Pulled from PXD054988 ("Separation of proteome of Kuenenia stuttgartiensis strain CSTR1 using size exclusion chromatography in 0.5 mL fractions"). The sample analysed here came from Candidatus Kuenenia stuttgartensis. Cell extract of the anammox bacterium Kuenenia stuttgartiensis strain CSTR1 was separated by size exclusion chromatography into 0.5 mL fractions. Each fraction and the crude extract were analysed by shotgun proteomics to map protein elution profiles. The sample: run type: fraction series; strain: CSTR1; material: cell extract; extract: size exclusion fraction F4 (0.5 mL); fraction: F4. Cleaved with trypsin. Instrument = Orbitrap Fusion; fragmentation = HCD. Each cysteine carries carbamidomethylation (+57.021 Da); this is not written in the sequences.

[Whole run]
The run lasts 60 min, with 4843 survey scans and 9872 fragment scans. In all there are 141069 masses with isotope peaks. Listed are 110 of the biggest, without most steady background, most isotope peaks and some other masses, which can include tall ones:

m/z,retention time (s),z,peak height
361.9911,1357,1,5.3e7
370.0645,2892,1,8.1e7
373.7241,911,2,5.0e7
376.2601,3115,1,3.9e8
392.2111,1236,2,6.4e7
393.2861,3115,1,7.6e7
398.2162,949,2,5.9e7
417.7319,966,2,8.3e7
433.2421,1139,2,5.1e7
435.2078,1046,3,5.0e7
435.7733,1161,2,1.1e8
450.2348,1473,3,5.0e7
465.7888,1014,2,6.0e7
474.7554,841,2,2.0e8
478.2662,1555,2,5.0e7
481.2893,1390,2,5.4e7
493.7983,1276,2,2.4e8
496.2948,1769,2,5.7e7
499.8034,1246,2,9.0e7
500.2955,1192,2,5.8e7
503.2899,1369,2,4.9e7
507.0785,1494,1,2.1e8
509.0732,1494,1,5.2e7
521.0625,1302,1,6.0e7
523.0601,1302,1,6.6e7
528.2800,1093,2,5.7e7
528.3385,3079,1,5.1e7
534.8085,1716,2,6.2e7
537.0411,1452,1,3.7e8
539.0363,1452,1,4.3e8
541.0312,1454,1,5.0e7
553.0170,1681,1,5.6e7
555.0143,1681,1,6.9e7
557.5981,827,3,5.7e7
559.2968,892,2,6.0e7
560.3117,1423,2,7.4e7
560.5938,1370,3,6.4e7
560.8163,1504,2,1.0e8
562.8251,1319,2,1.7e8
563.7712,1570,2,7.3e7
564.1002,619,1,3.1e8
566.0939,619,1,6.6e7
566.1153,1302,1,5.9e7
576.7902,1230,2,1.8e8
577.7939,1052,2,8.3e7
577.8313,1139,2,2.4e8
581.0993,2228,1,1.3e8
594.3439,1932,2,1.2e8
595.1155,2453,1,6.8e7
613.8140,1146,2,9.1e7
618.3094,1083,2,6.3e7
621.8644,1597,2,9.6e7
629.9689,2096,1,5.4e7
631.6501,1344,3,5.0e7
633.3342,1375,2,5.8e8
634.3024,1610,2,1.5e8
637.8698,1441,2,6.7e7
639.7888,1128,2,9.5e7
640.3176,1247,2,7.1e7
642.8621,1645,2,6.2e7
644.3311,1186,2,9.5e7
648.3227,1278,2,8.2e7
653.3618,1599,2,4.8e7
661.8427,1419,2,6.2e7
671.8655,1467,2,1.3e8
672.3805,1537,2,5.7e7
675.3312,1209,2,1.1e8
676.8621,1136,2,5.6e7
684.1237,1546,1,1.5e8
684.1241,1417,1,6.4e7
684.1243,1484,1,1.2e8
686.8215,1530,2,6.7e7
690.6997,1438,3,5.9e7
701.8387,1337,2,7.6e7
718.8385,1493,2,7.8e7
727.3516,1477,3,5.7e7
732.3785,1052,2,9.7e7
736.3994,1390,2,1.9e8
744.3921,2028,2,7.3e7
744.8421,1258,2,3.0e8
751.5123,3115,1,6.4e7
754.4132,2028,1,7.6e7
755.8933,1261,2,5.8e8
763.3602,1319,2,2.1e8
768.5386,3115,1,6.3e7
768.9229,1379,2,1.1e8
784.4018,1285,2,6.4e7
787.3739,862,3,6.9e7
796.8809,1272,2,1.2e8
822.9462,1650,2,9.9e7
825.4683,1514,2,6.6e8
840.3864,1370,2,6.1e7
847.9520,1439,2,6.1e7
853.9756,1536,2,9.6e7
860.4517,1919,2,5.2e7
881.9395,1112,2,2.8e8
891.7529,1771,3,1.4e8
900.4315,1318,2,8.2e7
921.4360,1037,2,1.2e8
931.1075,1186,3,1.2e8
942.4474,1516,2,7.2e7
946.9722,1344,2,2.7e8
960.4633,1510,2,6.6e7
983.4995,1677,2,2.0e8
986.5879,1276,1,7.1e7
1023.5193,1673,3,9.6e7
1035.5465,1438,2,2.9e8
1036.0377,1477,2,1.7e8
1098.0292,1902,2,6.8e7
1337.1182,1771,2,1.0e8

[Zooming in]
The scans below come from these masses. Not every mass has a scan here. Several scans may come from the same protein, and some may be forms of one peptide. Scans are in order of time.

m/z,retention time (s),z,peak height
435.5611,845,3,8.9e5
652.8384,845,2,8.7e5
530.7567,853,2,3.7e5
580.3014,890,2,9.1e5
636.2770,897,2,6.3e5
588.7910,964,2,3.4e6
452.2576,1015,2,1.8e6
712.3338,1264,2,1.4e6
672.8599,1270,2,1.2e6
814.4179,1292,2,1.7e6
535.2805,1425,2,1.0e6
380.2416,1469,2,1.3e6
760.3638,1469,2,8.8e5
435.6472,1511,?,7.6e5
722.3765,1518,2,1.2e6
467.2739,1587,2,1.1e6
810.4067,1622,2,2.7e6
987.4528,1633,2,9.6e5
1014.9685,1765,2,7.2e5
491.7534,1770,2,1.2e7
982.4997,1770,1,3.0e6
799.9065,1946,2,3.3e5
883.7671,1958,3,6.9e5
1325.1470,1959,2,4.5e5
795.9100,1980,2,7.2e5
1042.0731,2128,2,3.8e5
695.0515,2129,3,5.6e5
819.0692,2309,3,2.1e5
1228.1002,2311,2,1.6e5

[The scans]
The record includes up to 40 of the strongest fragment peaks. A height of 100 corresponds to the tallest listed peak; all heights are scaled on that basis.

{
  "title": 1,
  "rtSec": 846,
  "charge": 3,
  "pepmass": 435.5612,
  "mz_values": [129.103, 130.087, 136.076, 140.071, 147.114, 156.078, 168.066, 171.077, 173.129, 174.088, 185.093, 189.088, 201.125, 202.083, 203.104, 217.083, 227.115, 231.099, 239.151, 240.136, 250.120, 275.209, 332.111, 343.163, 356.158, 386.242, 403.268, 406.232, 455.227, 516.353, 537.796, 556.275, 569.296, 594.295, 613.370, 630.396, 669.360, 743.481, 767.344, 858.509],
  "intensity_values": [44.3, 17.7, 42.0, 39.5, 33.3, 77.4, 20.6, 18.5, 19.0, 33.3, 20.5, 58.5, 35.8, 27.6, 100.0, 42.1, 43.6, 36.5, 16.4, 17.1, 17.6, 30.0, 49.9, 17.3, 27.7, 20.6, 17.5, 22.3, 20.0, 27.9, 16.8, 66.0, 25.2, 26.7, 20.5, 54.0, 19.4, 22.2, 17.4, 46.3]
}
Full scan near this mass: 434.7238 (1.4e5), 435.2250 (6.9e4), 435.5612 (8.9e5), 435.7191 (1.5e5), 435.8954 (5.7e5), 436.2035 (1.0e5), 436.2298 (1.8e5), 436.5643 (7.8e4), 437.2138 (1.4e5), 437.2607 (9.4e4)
Labelled peaks: 147.114 y1 +K, 275.209 y2 +K, 403.268 y3 +Q, 516.353 y4 +L, 630.396 y5 +N, 743.481 y6 +I, 858.509 y7 +D, 537.796 y9 2+ +SE, 231.099 b2 +TE, 129.103 y1-H2O, 130.087 y1-NH3, 386.242 y3-NH3, 613.370 y5-NH3, 203.104 a2, 332.111 internal SED, 343.163 internal DIN
Best match: TESEDINLQKK (prob. 0.99)
Protein: Uncharacterized protein (KsCSTR_33790, A0A6G7GT50, Kuenenia stuttgartiensis)

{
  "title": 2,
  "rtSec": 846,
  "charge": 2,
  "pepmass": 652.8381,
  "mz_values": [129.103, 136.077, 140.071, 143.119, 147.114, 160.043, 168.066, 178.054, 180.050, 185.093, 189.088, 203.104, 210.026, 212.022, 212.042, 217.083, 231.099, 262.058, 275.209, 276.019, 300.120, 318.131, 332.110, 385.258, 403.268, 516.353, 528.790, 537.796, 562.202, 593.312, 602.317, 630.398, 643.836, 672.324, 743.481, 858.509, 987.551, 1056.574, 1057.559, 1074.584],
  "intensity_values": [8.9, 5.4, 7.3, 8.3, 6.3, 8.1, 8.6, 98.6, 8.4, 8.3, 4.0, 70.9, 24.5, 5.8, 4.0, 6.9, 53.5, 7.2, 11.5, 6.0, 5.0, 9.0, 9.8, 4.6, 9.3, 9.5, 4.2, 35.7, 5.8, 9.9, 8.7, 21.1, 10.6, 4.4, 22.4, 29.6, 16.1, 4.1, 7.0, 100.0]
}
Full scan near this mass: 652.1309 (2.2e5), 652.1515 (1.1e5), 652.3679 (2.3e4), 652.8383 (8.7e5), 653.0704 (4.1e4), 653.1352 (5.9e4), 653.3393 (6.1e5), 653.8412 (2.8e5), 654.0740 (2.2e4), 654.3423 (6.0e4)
The same neutral mass as scan 1, in a different charge state and at about the same time. Recurring here: that scan's y1, y2, y3, y4, y5, y6, y7 and y9 2+.
Labelled peaks: 147.114 y1 +K, 275.209 y2 +K, 403.268 y3 +Q, 516.353 y4 +L, 630.398 y5 +N, 743.481 y6 +I, 858.509 y7 +D, 987.551 y8 +E, 1074.584 y9 +S, 537.796 y9 2+, 602.317 y10 2+ +E, 231.099 b2 +TE, 318.131 b3 +S, 562.202 b5 +ED, 129.103 y1-H2O, 385.258 y3-H2O, 1056.574 y9-H2O, 1057.559 y9-NH3, 528.790 y9-H2O 2+, 593.312 y10-H2O 2+, 300.120 b3-H2O, 203.104 a2, 643.836 precursor-H2O 2+, 189.088 internal ES-CO, 217.083 internal ES, 332.110 internal SED
Best match: TESEDINLQKK (prob. 0.99)
Protein: Uncharacterized protein (KsCSTR_33790, A0A6G7GT50, Kuenenia stuttgartiensis)

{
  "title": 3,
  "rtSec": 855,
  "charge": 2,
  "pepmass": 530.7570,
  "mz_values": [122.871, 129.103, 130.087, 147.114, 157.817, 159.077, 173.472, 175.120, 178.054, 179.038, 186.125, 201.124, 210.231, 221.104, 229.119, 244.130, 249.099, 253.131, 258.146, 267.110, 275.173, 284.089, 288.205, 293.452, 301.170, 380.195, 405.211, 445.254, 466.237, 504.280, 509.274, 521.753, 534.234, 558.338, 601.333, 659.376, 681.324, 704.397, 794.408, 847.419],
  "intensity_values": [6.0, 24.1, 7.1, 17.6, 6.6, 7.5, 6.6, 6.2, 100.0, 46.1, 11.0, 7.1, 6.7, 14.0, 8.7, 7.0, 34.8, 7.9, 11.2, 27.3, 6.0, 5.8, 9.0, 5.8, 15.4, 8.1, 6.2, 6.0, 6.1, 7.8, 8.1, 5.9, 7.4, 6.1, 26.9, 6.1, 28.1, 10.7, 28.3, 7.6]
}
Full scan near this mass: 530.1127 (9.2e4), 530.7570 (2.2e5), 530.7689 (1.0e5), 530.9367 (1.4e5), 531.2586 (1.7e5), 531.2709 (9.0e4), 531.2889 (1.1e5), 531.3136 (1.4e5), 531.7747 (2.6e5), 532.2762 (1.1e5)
Labelled peaks: 147.114 y1 +K, 275.173 y2 +Q, 509.274 y4 +YA, 681.324 y6 +GD, 794.408 y7 +I, 466.237 y8 2+ +H, 267.110 b2 +EH, 380.195 b3 +I, 129.103 y1-H2O, 130.087 y1-NH3, 258.146 y2-NH3, 249.099 b2-H2O, 534.234 b5-H2O, 521.753 precursor-H2O 2+
Best match: EHIGDYAQK (prob. 0.99)
Protein: Uncharacterized protein (KsCSTR_33790, A0A6G7GT50, Kuenenia stuttgartiensis)

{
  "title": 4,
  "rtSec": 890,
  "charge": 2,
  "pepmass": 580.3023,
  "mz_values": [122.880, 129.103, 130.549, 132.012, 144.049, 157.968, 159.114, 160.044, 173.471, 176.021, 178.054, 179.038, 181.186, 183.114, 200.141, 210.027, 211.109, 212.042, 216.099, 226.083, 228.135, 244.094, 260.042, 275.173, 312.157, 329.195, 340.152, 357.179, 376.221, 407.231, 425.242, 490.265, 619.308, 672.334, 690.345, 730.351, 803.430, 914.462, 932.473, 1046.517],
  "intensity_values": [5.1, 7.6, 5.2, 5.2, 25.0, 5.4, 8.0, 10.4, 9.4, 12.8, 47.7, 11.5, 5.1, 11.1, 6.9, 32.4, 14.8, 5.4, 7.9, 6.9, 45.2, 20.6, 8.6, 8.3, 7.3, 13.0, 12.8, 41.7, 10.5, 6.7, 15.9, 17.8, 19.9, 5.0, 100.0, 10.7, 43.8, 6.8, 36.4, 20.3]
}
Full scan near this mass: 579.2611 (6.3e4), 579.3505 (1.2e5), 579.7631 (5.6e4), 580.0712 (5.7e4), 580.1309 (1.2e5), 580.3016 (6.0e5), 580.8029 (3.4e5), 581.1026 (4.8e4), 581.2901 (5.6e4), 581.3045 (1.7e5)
Labelled peaks: 275.173 y3 +GAK, 376.221 y4 +T, 490.265 y5 +N, 619.308 y6 +E, 690.345 y7 +A, 803.430 y8 +I, 932.473 y9 +E, 1046.517 y10 +N, 228.135 b2 +IN, 357.179 b3 +E, 129.103 y1-H2O, 672.334 y7-H2O, 914.462 y9-H2O, 211.109 b2-NH3, 340.152 b3-NH3, 200.141 a2, 216.099 internal NT, 226.083 internal NE-H2O, 244.094 internal NE
Best match: INEIAENTGAK (prob. 0.99)
Protein: Iron-sulfur cluster-binding protein (KsCSTR_12560, Q1Q0G5, Kuenenia stuttgartiensis)

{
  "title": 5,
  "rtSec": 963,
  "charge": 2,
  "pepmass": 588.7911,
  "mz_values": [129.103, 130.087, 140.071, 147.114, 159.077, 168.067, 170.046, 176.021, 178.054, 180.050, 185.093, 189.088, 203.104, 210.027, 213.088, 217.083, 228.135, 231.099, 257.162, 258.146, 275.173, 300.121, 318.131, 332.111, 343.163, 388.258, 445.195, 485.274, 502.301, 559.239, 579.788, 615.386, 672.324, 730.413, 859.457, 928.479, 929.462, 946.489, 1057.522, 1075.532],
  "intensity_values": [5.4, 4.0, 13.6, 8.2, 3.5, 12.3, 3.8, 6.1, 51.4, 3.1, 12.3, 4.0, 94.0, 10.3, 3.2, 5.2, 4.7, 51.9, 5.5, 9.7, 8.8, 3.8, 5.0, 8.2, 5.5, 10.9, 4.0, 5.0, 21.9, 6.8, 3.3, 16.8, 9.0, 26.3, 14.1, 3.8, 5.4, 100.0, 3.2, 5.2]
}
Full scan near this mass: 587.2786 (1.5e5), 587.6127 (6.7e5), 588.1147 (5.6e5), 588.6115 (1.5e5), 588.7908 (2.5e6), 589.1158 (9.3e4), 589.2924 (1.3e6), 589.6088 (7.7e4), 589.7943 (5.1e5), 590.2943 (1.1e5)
Against scan 2, this peptide measures about 128.09 Da lighter. Shared peaks include that scan's b2, b3 and y1. Moved by the same mass: scan 2's y3 to 275.173 (y2 here), y4 to 388.258 (y3 here), y5 to 502.301 (y4 here), y6 to 615.386 (y5 here), y7 to 730.413 (y6 here).
Labelled peaks: 147.114 y1 +K, 275.173 y2 +Q, 388.258 y3 +L, 502.301 y4 +N, 615.386 y5 +I, 730.413 y6 +D, 859.457 y7 +E, 946.489 y8 +S, 1075.532 y9 +E, 231.099 b2 +TE, 318.131 b3 +S, 129.103 y1-H2O, 130.087 y1-NH3, 257.162 y2-H2O, 258.146 y2-NH3, 485.274 y4-NH3, 928.479 y8-H2O, 929.462 y8-NH3, 1057.522 y9-H2O, 213.088 b2-H2O, 300.121 b3-H2O, 203.104 a2, 579.788 precursor-H2O 2+, 189.088 internal ES-CO, 217.083 internal ES, 228.135 internal IN, 332.111 internal SED, 343.163 internal DIN, 445.195 internal SEDI
Best match: TESEDINLQK (prob. 0.99)
Protein: Uncharacterized protein (KsCSTR_33790, A0A6G7GT50, Kuenenia stuttgartiensis)

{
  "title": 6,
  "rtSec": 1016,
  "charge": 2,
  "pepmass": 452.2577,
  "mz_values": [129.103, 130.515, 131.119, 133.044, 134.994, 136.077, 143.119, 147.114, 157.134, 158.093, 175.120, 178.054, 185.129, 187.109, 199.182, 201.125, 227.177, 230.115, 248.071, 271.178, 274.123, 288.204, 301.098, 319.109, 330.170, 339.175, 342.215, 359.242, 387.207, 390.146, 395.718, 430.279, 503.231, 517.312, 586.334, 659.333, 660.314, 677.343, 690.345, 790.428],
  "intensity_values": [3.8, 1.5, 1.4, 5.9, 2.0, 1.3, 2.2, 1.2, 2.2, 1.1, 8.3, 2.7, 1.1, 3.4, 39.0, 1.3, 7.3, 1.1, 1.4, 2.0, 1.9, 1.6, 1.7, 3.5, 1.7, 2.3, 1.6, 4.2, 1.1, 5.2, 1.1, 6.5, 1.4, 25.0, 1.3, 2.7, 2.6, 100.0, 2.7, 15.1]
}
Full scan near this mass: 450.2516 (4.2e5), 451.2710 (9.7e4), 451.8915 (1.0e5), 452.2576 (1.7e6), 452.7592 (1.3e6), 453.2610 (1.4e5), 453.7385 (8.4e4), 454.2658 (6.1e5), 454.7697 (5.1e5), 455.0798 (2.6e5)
Labelled peaks: 175.120 y1 +R, 288.204 y2 +I, 359.242 y3 +A, 430.279 y4 +A, 517.312 y5 +S, 677.343 y6 +C, 339.175 y6 2+, 790.428 y7 +I, 395.718 y7 2+, 227.177 b2 +II, 387.207 b3 +C, 158.093 y1-NH3, 271.178 y2-NH3, 342.215 y3-NH3, 659.333 y6-H2O, 660.314 y6-NH3, 330.170 y6-H2O 2+, 199.182 a2, 157.134 internal AI-CO, 185.129 internal AI, 230.115 internal SAA, 248.071 internal CS, 274.123 internal IC, 301.098 internal CSA-H2O, 319.109 internal CSA, 390.146 internal CSAA, 133.044 immonium C(cam)
Best match: IICSAAIR (prob. 0.99)
Protein: CO-methylating acetyl-CoA synthase (acsB, Q1PYY9, Kuenenia stuttgartiensis)

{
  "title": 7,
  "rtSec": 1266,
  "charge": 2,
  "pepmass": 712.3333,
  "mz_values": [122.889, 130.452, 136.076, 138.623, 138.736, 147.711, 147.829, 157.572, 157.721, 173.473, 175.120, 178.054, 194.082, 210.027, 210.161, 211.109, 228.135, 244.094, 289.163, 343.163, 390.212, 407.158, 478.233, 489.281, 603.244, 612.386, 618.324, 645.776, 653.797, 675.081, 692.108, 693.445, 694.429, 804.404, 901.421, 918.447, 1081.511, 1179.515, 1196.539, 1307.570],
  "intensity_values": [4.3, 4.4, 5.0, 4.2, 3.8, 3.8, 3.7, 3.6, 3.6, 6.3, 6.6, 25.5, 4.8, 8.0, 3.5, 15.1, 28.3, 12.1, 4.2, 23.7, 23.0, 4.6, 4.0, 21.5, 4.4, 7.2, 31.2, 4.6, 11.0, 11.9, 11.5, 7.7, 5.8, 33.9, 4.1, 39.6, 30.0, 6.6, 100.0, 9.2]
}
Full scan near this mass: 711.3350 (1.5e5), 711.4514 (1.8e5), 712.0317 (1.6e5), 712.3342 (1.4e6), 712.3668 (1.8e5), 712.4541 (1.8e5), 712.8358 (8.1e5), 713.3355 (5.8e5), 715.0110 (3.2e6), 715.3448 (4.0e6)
Labelled peaks: 175.120 y1 +R, 289.163 y2 +N, 390.212 y3 +T, 489.281 y4 +V, 618.324 y5 +E, 804.404 y6 +W, 918.447 y7 +N, 1081.511 y8 +Y, 1196.539 y9 +D, 228.135 b2 +VQ, 343.163 b3 +D, 901.421 y7-NH3, 1179.515 y9-NH3, 1307.570 y10-NH3, 653.797 y10-H2O 2+, 211.109 b2-NH3, 603.244 b5-NH3, 244.094 internal QD, 407.158 internal QDY, 136.076 immonium Y
Best match: VQDYNWEVTNR (prob. 0.99)
Protein: Uncharacterized protein (KsCSTR_33790, A0A6G7GT50, Kuenenia stuttgartiensis)

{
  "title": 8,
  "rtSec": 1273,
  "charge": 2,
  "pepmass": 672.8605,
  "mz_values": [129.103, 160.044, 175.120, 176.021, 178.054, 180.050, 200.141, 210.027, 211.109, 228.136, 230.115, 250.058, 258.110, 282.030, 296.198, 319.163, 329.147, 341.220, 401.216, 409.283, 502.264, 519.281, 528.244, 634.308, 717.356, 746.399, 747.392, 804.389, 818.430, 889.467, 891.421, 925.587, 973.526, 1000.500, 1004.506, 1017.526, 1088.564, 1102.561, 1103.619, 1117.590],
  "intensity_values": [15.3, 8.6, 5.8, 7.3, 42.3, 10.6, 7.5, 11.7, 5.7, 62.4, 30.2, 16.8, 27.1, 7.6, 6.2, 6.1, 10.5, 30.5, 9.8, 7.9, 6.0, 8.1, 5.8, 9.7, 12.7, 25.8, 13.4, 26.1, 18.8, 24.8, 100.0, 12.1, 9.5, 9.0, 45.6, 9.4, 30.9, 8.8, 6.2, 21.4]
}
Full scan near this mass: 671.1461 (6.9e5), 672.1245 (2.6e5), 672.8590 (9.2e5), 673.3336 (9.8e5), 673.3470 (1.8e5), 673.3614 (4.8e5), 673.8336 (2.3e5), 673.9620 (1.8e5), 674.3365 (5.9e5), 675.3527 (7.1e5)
Labelled peaks: 175.120 y1 +R, 401.216 y3 +PE, 502.264 y4 +T, 717.356 y6 +SQ, 804.389 y7 +S, 891.421 y8 +S, 1004.506 y9 +L, 1117.590 y10 +L, 228.136 b2 +LN, 341.220 b3 +L, 211.109 b2-NH3, 200.141 a2, 230.115 internal QT
Best match: LNLLSSSQTPER (prob. 0.99)
Protein: Iron-sulfur cluster-binding protein (KsCSTR_12560, Q1Q0G5, Kuenenia stuttgartiensis)

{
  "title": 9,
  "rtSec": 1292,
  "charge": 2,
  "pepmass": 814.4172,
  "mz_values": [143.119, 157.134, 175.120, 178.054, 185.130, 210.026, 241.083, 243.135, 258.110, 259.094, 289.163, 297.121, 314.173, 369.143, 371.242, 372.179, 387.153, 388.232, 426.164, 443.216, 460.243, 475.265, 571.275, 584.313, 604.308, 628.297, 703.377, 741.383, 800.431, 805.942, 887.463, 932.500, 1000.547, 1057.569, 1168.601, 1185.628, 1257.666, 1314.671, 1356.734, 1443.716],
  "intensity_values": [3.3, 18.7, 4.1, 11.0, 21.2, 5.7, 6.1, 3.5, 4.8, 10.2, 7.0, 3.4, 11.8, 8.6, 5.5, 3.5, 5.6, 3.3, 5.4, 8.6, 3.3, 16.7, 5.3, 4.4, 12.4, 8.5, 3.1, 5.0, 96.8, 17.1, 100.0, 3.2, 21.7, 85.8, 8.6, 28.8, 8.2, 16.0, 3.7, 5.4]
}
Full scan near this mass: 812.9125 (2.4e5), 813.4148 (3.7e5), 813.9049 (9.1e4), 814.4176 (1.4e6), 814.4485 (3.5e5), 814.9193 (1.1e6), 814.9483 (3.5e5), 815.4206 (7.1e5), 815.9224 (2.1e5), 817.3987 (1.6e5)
Labelled peaks: 175.120 y1 +R, 289.163 y2 +N, 388.232 y3 +V, 475.265 y4 +S, 604.308 y5 +E, 703.377 y6 +V, 800.431 y7 +P, 887.463 y8 +S, 1000.547 y9 +L, 1057.569 y10 +G, 1185.628 y11 +Q, 1314.671 y12 +E, 1443.716 y13 +E, 185.130 b2 +AL, 314.173 b3 +E, 443.216 b4 +E, 571.275 b5 +Q, 628.297 b6 +G, 741.383 b7 +L, 1168.601 y11-NH3, 584.313 y11-H2O 2+, 157.134 a2, 241.083 internal EE-H2O, 243.135 internal LE, 258.110 internal EQ, 259.094 internal EE, 369.143 internal EEQ-H2O, 372.179 internal LEE, 387.153 internal EEQ
Best match: ALEEQGLSPVESVNR (prob. 0.99)
Protein: Uncharacterized protein (KsCSTR_33790, A0A6G7GT50, Kuenenia stuttgartiensis)
Likely also present: RVGGATYQVPVEVPR [z=2] - 371.242 y3, 932.500 b9, 1257.666 b12, 1356.734 b13

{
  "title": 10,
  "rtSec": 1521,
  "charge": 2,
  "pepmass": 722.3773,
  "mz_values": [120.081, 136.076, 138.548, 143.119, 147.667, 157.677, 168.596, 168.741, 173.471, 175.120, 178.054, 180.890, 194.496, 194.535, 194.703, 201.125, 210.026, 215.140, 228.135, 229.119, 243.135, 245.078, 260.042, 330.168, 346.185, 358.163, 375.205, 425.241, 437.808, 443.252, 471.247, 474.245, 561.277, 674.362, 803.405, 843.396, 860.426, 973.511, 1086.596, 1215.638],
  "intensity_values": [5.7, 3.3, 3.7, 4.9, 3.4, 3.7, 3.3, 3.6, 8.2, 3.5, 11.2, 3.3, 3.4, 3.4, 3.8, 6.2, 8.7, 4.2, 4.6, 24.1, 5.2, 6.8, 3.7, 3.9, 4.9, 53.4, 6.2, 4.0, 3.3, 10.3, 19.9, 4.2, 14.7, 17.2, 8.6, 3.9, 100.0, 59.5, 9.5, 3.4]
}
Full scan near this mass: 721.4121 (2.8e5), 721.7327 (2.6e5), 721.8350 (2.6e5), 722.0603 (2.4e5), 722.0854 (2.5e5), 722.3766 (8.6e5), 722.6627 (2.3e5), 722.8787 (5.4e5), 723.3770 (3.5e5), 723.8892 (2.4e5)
Labelled peaks: 175.120 y1 +R, 346.185 y3 +GN, 474.245 y4 +Q, 561.277 y5 +S, 674.362 y6 +L, 803.405 y7 +E, 860.426 y8 +G, 973.511 y9 +I, 1086.596 y10 +I, 1215.638 y11 +E, 229.119 b2 +LD, 358.163 b3 +E, 471.247 b4 +I, 843.396 y8-NH3, 201.125 a2, 330.168 a3, 443.252 a4, 215.140 internal EI-CO, 243.135 internal EI, 245.078 internal DE
Best match: LDEIIGELSQGNR (prob. 0.99)
Protein: Integration host factor subunit beta (ihfB, Q1Q201, Kuenenia stuttgartiensis)

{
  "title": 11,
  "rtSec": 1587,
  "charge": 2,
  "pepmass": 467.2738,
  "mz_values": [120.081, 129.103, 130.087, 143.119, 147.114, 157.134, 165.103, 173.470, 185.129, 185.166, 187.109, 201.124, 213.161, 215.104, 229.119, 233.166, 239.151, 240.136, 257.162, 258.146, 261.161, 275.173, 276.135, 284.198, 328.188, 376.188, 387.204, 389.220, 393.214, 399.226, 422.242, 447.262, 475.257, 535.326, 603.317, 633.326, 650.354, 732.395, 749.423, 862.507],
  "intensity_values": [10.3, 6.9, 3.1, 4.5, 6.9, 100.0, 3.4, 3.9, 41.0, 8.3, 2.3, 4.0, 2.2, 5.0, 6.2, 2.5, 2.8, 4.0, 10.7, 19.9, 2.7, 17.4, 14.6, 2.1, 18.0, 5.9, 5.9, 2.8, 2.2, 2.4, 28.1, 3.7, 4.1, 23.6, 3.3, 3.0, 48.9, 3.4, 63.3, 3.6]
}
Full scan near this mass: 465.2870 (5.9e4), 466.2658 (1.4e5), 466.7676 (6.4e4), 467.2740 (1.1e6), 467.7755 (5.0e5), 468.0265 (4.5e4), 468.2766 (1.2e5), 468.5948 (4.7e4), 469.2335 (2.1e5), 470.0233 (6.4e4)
Labelled peaks: 147.114 y1 +K, 275.173 y2 +Q, 422.242 y3 +F, 535.326 y4 +I, 650.354 y5 +D, 749.423 y6 +V, 862.507 y7 +L, 185.129 b2 +AL, 284.198 b3 +V, 399.226 b4 +D, 129.103 y1-H2O, 130.087 y1-NH3, 257.162 y2-H2O, 258.146 y2-NH3, 633.326 y5-NH3, 732.395 y6-NH3, 157.134 a2, 185.166 internal LV-CO, 187.109 internal VD-CO, 201.124 internal DI-CO, 213.161 internal LV, 215.104 internal VD, 229.119 internal DI, 233.166 internal IF-CO, 261.161 internal IF, 276.135 internal FQ, 328.188 internal LVD, 376.188 internal DIF, 389.220 internal IFQ, 475.257 internal VDIF, 120.081 immonium F
Best match: ALVDIFQK (prob. 0.99)
Protein: Iron-sulfur cluster-binding protein (KsCSTR_12560, Q1Q0G5, Kuenenia stuttgartiensis)

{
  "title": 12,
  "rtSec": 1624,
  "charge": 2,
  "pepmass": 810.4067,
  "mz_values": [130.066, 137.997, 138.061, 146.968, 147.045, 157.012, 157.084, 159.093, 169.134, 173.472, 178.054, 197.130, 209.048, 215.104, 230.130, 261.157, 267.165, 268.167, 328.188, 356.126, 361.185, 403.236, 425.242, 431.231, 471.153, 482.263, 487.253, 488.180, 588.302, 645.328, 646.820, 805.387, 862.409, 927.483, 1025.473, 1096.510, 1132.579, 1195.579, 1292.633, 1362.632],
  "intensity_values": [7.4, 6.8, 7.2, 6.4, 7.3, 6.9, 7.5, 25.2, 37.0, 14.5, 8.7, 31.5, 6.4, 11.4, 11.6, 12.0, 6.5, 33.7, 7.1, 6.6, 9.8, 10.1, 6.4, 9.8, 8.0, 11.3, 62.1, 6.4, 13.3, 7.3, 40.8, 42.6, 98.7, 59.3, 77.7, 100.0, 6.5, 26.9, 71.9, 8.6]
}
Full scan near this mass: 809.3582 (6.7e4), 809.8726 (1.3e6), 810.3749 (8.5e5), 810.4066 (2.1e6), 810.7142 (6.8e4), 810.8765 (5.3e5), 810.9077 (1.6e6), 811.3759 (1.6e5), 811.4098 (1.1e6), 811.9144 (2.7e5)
Labelled peaks: 361.185 y3 +GER, 805.387 y7, 862.409 y8 +G, 1025.473 y9 +Y, 1096.510 y10 +A, 1195.579 y11 +V, 1292.633 y12 +P, 646.820 y12 2+, 215.104 b2 +VD, 328.188 b3 +I, 425.242 b4 +P, 169.134 internal PV-CO, 197.130 internal PV, 268.167 internal PVA, 431.231 internal PVAY
Best match: VDIPVAYGPAFEGER (prob. 0.99)
Protein: CO-methylating acetyl-CoA synthase (acsB, Q1PYY9, Kuenenia stuttgartiensis)
Likely also present: WADDGFPELTPENK [z=2] - 261.157 y2, 487.253 y4, 488.180 b4, 588.302 y5, 927.483 y8

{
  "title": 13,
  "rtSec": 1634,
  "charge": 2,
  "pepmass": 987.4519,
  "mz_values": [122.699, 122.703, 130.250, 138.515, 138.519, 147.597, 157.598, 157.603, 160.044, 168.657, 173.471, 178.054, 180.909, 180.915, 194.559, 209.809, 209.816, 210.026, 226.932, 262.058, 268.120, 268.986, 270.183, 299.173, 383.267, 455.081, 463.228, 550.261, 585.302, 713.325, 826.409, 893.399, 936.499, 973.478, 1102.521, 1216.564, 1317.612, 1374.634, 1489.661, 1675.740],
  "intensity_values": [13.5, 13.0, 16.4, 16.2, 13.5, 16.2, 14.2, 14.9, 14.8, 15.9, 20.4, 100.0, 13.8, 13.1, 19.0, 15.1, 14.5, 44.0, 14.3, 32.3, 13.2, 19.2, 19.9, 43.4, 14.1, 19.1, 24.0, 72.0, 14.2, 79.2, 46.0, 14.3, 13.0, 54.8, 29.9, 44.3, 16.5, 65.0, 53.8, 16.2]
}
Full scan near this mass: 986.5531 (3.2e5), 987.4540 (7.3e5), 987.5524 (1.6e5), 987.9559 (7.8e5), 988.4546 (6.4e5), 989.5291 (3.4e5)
Labelled peaks: 463.228 y4, 550.261 y5 +S, 713.325 y6 +Y, 826.409 y7 +L, 973.478 y8 +F, 1102.521 y9 +E, 1216.564 y10 +N, 1317.612 y11 +T, 1374.634 y12 +G, 1489.661 y13 +D, 1675.740 y14 +W, 299.173 b3 +LGQ, 893.399 y15-H2O 2+
Best match: LGQWDGTNEFLYSSSNR (prob. 0.99)
Protein: CO-methylating acetyl-CoA synthase (acsB, Q1PYY9, Kuenenia stuttgartiensis)

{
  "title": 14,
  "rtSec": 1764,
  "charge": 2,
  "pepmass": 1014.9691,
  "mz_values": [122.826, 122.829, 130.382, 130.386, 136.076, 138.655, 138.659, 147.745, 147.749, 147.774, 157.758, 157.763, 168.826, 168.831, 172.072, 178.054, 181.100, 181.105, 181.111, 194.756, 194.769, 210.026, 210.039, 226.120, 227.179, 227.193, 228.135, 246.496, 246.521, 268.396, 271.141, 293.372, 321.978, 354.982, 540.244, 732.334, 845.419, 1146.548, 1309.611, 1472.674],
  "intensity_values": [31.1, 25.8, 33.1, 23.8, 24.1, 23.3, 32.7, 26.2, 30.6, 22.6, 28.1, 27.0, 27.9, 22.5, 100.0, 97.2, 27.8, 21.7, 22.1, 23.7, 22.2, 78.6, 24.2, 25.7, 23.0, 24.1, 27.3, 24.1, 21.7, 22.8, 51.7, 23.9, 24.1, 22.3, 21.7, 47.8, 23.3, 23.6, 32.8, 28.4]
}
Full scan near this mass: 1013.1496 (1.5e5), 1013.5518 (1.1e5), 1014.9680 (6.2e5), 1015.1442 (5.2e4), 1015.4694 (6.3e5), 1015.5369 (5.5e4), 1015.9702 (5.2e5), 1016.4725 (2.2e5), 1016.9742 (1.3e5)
Labelled peaks: none made
Best match: no confident match

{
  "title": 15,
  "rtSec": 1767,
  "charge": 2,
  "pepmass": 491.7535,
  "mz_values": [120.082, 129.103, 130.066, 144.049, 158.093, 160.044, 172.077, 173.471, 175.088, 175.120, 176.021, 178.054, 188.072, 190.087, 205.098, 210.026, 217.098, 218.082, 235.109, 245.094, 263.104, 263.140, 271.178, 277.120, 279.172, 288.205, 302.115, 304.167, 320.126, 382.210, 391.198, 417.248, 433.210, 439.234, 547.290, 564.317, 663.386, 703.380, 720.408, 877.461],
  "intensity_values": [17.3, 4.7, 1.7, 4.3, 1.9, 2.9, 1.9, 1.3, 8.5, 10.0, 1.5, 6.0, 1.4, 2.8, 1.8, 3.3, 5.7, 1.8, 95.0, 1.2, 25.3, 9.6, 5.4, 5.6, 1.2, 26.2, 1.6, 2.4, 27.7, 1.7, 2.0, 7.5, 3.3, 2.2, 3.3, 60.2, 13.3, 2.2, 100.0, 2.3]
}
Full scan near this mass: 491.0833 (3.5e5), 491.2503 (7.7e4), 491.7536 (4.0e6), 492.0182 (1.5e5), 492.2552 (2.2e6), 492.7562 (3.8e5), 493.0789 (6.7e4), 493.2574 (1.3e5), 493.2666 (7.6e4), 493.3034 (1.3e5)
Labelled peaks: 175.120 y1 +R, 288.205 y2 +I, 417.248 y3 +E, 564.317 y4 +F, 663.386 y5 +V, 720.408 y6 +G, 263.104 b2 +DF, 320.126 b3 +G, 158.093 y1-NH3, 271.178 y2-NH3, 547.290 y4-NH3, 703.380 y6-NH3, 245.094 b2-H2O, 302.115 b3-H2O, 235.109 a2, 205.098 internal FG, 277.120 internal FE, 304.167 internal FGV, 433.210 internal GVFE, 120.082 immonium F
Best match: DFGVFEIR (prob. 0.99)
Protein: Integration host factor subunit beta (ihfB, Q1Q201, Kuenenia stuttgartiensis)

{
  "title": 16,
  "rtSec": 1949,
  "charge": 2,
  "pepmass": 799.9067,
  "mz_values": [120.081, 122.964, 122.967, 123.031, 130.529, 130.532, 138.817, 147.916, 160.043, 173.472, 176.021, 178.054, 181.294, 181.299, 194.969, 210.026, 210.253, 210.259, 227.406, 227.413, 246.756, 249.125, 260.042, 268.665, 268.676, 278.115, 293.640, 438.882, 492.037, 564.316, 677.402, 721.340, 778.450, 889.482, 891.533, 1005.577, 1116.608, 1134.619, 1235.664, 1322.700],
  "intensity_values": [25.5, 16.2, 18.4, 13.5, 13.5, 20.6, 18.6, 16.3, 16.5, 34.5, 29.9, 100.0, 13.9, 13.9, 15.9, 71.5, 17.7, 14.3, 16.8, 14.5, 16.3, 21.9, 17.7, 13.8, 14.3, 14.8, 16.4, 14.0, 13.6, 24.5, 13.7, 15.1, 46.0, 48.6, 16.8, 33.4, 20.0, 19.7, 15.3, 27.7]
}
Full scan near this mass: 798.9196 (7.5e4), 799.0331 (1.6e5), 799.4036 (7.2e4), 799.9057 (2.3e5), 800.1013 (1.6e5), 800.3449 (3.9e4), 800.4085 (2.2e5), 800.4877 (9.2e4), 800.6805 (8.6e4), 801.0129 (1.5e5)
Labelled peaks: 564.316 y4, 677.402 y5 +I, 778.450 y6 +T, 891.533 y7 +L, 1005.577 y8 +N, 1134.619 y9 +E, 1235.664 y10 +T, 1322.700 y11 +S, 1116.608 y9-H2O, 249.125 a2, 120.081 immonium F
Best match: EFSTENLTILFER (prob. 0.99)
Protein: Uncharacterized protein (KsCSTR_33790, A0A6G7GT50, Kuenenia stuttgartiensis)

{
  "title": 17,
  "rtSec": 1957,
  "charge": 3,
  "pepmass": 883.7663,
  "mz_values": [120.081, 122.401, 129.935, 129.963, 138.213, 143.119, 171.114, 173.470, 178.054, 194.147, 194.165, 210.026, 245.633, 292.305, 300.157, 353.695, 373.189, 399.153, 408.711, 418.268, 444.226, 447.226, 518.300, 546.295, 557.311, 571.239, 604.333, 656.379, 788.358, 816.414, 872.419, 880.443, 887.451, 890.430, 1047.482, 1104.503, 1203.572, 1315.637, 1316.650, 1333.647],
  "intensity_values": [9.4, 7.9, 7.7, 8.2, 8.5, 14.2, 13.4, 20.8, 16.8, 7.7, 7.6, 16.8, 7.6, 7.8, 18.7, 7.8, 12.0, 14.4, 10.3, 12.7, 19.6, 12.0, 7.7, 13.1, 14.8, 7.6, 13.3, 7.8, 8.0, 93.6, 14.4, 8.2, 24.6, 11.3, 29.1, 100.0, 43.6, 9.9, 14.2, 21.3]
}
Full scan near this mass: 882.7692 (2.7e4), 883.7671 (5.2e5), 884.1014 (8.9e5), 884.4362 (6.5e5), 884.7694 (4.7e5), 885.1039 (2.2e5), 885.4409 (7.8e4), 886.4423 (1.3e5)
Labelled peaks: 418.268 y4, 604.333 y6 +AD, 816.414 y8 +PD, 408.711 y8 2+, 887.451 y9 +A, 444.226 y9 2+, 1047.482 y10 +C, 1104.503 y11 +G, 1203.572 y12 +V, 1316.650 y13 +I, 880.443 y18 2+, 171.114 b2 +GI, 300.157 b3 +E, 447.226 b4 +F, 546.295 b5 +V, 890.430 b9, 1333.647 b14, 872.419 b9-H2O, 1315.637 b14-H2O, 143.119 a2, 518.300 a5, 373.189 internal APGF, 399.153 internal PDAD, 557.311 internal PGFAAI, 571.239 internal PDADTA, 120.081 immonium F
Best match: GIEFVDGTAPGFAAIVGCAPDADTAVK (prob. 0.99)
Protein: CO-methylating acetyl-CoA synthase (acsB, Q1PYY9, Kuenenia stuttgartiensis)

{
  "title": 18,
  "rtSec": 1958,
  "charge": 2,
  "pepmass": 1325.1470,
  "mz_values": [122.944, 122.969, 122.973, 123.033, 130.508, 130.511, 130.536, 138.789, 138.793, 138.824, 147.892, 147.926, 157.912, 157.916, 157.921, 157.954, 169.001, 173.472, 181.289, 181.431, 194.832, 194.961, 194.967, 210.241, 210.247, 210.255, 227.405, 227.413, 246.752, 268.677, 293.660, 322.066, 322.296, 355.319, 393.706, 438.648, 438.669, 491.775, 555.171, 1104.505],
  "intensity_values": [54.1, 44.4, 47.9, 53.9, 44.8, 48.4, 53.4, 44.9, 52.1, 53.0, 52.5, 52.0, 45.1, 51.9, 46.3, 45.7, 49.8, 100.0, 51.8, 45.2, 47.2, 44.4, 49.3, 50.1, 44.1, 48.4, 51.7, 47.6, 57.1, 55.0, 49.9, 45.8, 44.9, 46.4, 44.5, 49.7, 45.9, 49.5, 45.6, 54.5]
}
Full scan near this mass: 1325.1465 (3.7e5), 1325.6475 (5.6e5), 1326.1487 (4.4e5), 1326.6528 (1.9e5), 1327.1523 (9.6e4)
Labelled peaks: 1104.505 y11
Best match: GIEFVDGTAPGFAAIVGCAPDADTAVK (prob. 0.60)
Protein: CO-methylating acetyl-CoA synthase (acsB, Q1PYY9, Kuenenia stuttgartiensis), if the peptide is right

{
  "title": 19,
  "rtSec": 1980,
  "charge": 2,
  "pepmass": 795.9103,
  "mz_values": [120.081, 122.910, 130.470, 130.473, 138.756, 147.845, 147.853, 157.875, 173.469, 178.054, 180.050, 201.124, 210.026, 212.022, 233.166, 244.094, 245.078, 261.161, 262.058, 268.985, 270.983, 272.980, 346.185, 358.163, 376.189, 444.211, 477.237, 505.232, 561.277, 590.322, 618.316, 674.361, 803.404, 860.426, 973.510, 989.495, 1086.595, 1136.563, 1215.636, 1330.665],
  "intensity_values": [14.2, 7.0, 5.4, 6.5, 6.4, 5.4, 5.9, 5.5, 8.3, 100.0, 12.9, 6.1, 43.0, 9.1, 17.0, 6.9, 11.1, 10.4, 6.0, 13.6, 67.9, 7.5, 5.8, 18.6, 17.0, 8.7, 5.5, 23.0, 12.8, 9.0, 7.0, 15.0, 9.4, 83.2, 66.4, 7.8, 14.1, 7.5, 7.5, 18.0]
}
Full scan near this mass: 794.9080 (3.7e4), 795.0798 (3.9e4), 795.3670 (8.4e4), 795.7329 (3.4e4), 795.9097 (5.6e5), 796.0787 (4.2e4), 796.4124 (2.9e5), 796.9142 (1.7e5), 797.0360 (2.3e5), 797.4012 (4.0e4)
Compared with scan 10, the neutral mass is about 147.07 Da heavier. Shared peaks include that scan's y3, y5, y6, y7, y8, y9, y10 and y11. Moved by the same mass: scan 10's b2 to 376.189 (b3 here), b3 to 505.232 (b4 here), b4 to 618.316 (b5 here).
Labelled peaks: 346.185 y3 +GNR, 561.277 y5 +SQ, 674.361 y6 +L, 803.404 y7 +E, 860.426 y8 +G, 973.510 y9 +I, 1086.595 y10 +I, 1215.636 y11 +E, 1330.665 y12 +D, 261.161 b2 +FL, 376.189 b3 +D, 505.232 b4 +E, 618.316 b5 +I, 233.166 a2, 477.237 a4, 590.322 a5, 201.124 internal LS, 245.078 internal DE, 358.163 internal LDE, 120.081 immonium F
Best match: FLDEIIGELSQGNR (prob. 0.99)
Protein: Integration host factor subunit beta (ihfB, Q1Q201, Kuenenia stuttgartiensis)

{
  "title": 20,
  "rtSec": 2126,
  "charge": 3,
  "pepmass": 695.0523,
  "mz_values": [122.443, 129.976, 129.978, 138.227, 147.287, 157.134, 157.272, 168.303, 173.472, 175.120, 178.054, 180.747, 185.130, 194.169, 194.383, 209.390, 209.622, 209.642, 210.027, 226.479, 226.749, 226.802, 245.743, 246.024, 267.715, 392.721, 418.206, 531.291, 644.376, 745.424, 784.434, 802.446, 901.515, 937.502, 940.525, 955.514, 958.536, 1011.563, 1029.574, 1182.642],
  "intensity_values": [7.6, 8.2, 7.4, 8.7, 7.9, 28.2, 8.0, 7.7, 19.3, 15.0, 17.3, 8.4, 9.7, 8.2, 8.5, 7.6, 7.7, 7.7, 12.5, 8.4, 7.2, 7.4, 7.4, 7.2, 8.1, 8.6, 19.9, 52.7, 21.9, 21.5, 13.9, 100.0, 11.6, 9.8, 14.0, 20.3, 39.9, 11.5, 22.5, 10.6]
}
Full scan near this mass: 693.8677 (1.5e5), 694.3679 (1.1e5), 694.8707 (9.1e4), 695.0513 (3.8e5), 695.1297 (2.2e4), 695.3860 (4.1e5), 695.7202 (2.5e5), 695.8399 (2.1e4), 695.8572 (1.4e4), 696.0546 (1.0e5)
Labelled peaks: 175.120 y1 +R, 418.206 y3 +QD, 531.291 y4 +I, 644.376 y5 +I, 745.424 y6 +T, 802.446 y7 +G, 901.515 y8 +V, 958.536 y9 +G, 1029.574 y10 +A, 185.130 b2 +AI, 955.514 b10, 1182.642 b13 +VAG, 784.434 y7-H2O, 392.721 y7-H2O 2+, 940.525 y9-H2O, 1011.563 y10-H2O, 937.502 b10-H2O, 157.134 a2
Best match: AIGTAGLLEEVAGVGTIIQDR (prob. 0.99)
Protein: Uncharacterized protein (KsCSTR_33790, A0A6G7GT50, Kuenenia stuttgartiensis)

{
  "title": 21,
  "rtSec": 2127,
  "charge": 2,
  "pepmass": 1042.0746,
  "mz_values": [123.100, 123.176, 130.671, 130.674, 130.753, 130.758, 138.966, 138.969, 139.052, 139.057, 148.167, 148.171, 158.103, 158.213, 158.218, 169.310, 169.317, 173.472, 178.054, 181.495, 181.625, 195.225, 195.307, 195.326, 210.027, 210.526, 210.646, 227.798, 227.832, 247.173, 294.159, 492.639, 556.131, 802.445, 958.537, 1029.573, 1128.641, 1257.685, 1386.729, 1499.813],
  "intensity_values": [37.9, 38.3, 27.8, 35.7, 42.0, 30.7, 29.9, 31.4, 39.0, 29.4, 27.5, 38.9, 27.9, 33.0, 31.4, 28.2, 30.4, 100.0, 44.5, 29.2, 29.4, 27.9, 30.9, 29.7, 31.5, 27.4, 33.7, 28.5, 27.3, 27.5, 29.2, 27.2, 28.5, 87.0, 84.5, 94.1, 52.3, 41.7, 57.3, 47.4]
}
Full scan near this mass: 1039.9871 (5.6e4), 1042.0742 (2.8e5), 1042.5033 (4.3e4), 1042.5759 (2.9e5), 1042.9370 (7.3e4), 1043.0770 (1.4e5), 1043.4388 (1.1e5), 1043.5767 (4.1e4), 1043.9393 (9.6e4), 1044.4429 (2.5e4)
Same neutral mass as scan 20, at another charge and at about the same time. The peaks in common include scan 20's y7, y9 and y10.
Labelled peaks: 802.445 y7, 958.537 y9 +GV, 1029.573 y10 +A, 1128.641 y11 +V, 1257.685 y12 +E, 1386.729 y13 +E, 1499.813 y14 +L
Best match: AIGTAGLLEEVAGVGTIIQDR (prob. 0.90)
Protein: Uncharacterized protein (KsCSTR_33790, A0A6G7GT50, Kuenenia stuttgartiensis)

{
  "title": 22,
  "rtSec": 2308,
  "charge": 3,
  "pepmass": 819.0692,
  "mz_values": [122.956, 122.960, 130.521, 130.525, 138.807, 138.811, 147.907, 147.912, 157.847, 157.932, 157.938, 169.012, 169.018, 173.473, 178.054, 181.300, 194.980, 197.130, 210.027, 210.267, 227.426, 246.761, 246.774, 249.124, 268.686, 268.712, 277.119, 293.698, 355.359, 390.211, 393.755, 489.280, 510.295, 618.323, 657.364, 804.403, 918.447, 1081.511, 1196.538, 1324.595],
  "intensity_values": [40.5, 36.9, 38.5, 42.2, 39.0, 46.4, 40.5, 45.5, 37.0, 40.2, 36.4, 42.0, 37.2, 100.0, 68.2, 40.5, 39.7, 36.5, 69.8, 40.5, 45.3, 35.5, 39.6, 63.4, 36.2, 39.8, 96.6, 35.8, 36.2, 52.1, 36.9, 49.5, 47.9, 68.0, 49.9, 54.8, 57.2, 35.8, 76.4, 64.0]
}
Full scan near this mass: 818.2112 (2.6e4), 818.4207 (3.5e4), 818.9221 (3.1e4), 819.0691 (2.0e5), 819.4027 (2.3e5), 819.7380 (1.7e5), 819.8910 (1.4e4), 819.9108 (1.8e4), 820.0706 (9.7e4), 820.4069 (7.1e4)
Compared with scan 7, the neutral mass is about 1031.53 Da heavier. The peaks in common include scan 7's y3, y4, y5, y6, y7, y8 and y9.
Labelled peaks: 390.211 y3 +TNR, 489.280 y4 +V, 618.323 y5 +E, 804.403 y6 +W, 918.447 y7 +N, 1081.511 y8 +Y, 1196.538 y9 +D, 1324.595 y10 +Q, 277.119 b2 +EF, 249.124 a2, 510.295 internal PVLAE, 657.364 internal PVLAEF
Best match: EFVPVLAEFVQDYNWEVTNR (prob. 0.90)
Protein: Uncharacterized protein (KsCSTR_33790, A0A6G7GT50, Kuenenia stuttgartiensis)

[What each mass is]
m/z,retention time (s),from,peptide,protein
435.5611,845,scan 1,TESEDINLQKK,Uncharacterized protein (A0A6G7GT50)
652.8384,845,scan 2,TESEDINLQKK,Uncharacterized protein (A0A6G7GT50)
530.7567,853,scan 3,EHIGDYAQK,Uncharacterized protein (A0A6G7GT50)
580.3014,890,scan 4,INEIAENTGAK,Iron-sulfur cluster-binding protein (Q1Q0G5)
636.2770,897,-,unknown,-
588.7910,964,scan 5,TESEDINLQK,Uncharacterized protein (A0A6G7GT50)
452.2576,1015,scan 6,IICSAAIR,acsB
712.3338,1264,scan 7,VQDYNWEVTNR,Uncharacterized protein (A0A6G7GT50)
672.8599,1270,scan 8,LNLLSSSQTPER,Iron-sulfur cluster-binding protein (Q1Q0G5)
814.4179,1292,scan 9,ALEEQGLSPVESVNR,Uncharacterized protein (A0A6G7GT50)
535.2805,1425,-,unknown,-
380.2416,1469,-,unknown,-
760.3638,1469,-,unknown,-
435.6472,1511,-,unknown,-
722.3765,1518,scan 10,LDEIIGELSQGNR,ihfB
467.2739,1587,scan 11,ALVDIFQK,Iron-sulfur cluster-binding protein (Q1Q0G5)
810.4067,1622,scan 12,VDIPVAYGPAFEGER,acsB
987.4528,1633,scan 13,LGQWDGTNEFLYSSSNR,acsB
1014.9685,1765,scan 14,unknown,-
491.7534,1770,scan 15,DFGVFEIR,ihfB
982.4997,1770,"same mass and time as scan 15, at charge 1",DFGVFEIR,ihfB
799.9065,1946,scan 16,EFSTENLTILFER,Uncharacterized protein (A0A6G7GT50)
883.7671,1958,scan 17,GIEFVDGTAPGFAAIVGCAPDADTAVK,acsB
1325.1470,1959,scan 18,GIEFVDGTAPGFAAIVGCAPDADTAVK (uncertain),"acsB, if the peptide is right"
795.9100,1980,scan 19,FLDEIIGELSQGNR,ihfB
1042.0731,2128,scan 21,AIGTAGLLEEVAGVGTIIQDR,Uncharacterized protein (A0A6G7GT50)
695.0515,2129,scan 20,AIGTAGLLEEVAGVGTIIQDR,Uncharacterized protein (A0A6G7GT50)
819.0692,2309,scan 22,EFVPVLAEFVQDYNWEVTNR,Uncharacterized protein (A0A6G7GT50)
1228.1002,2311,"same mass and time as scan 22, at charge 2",EFVPVLAEFVQDYNWEVTNR,Uncharacterized protein (A0A6G7GT50)

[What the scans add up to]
- Scans 1, 2, 3, 5, 7, 9, 16, 20, 21 and 22: 8 peptides of Uncharacterized protein (KsCSTR_33790, A0A6G7GT50, Kuenenia stuttgartiensis). These scans cover residues 19-39, 108-122, 355-363, 420-432, 490-509 and 555-565 of its 568 residues.
- Scans 4, 8 and 11: 3 peptides of Iron-sulfur cluster-binding protein (KsCSTR_12560, Q1Q0G5, Kuenenia stuttgartiensis). These scans cover residues 45-56, 67-74 and 103-113 of its 396 residues.
- Scans 6, 12, 13 and 17: 4 peptides of CO-methylating acetyl-CoA synthase (acsB, Q1PYY9, Kuenenia stuttgartiensis). These scans cover residues 4-11, 133-159, 317-331 and 560-576 of its 727 residues. Scan 18 may belong here too.
- Scans 10, 15 and 19: 3 peptides of Integration host factor subunit beta (ihfB, Q1Q201, Kuenenia stuttgartiensis). These scans cover residues 31-44 and 49-56 of its 103 residues.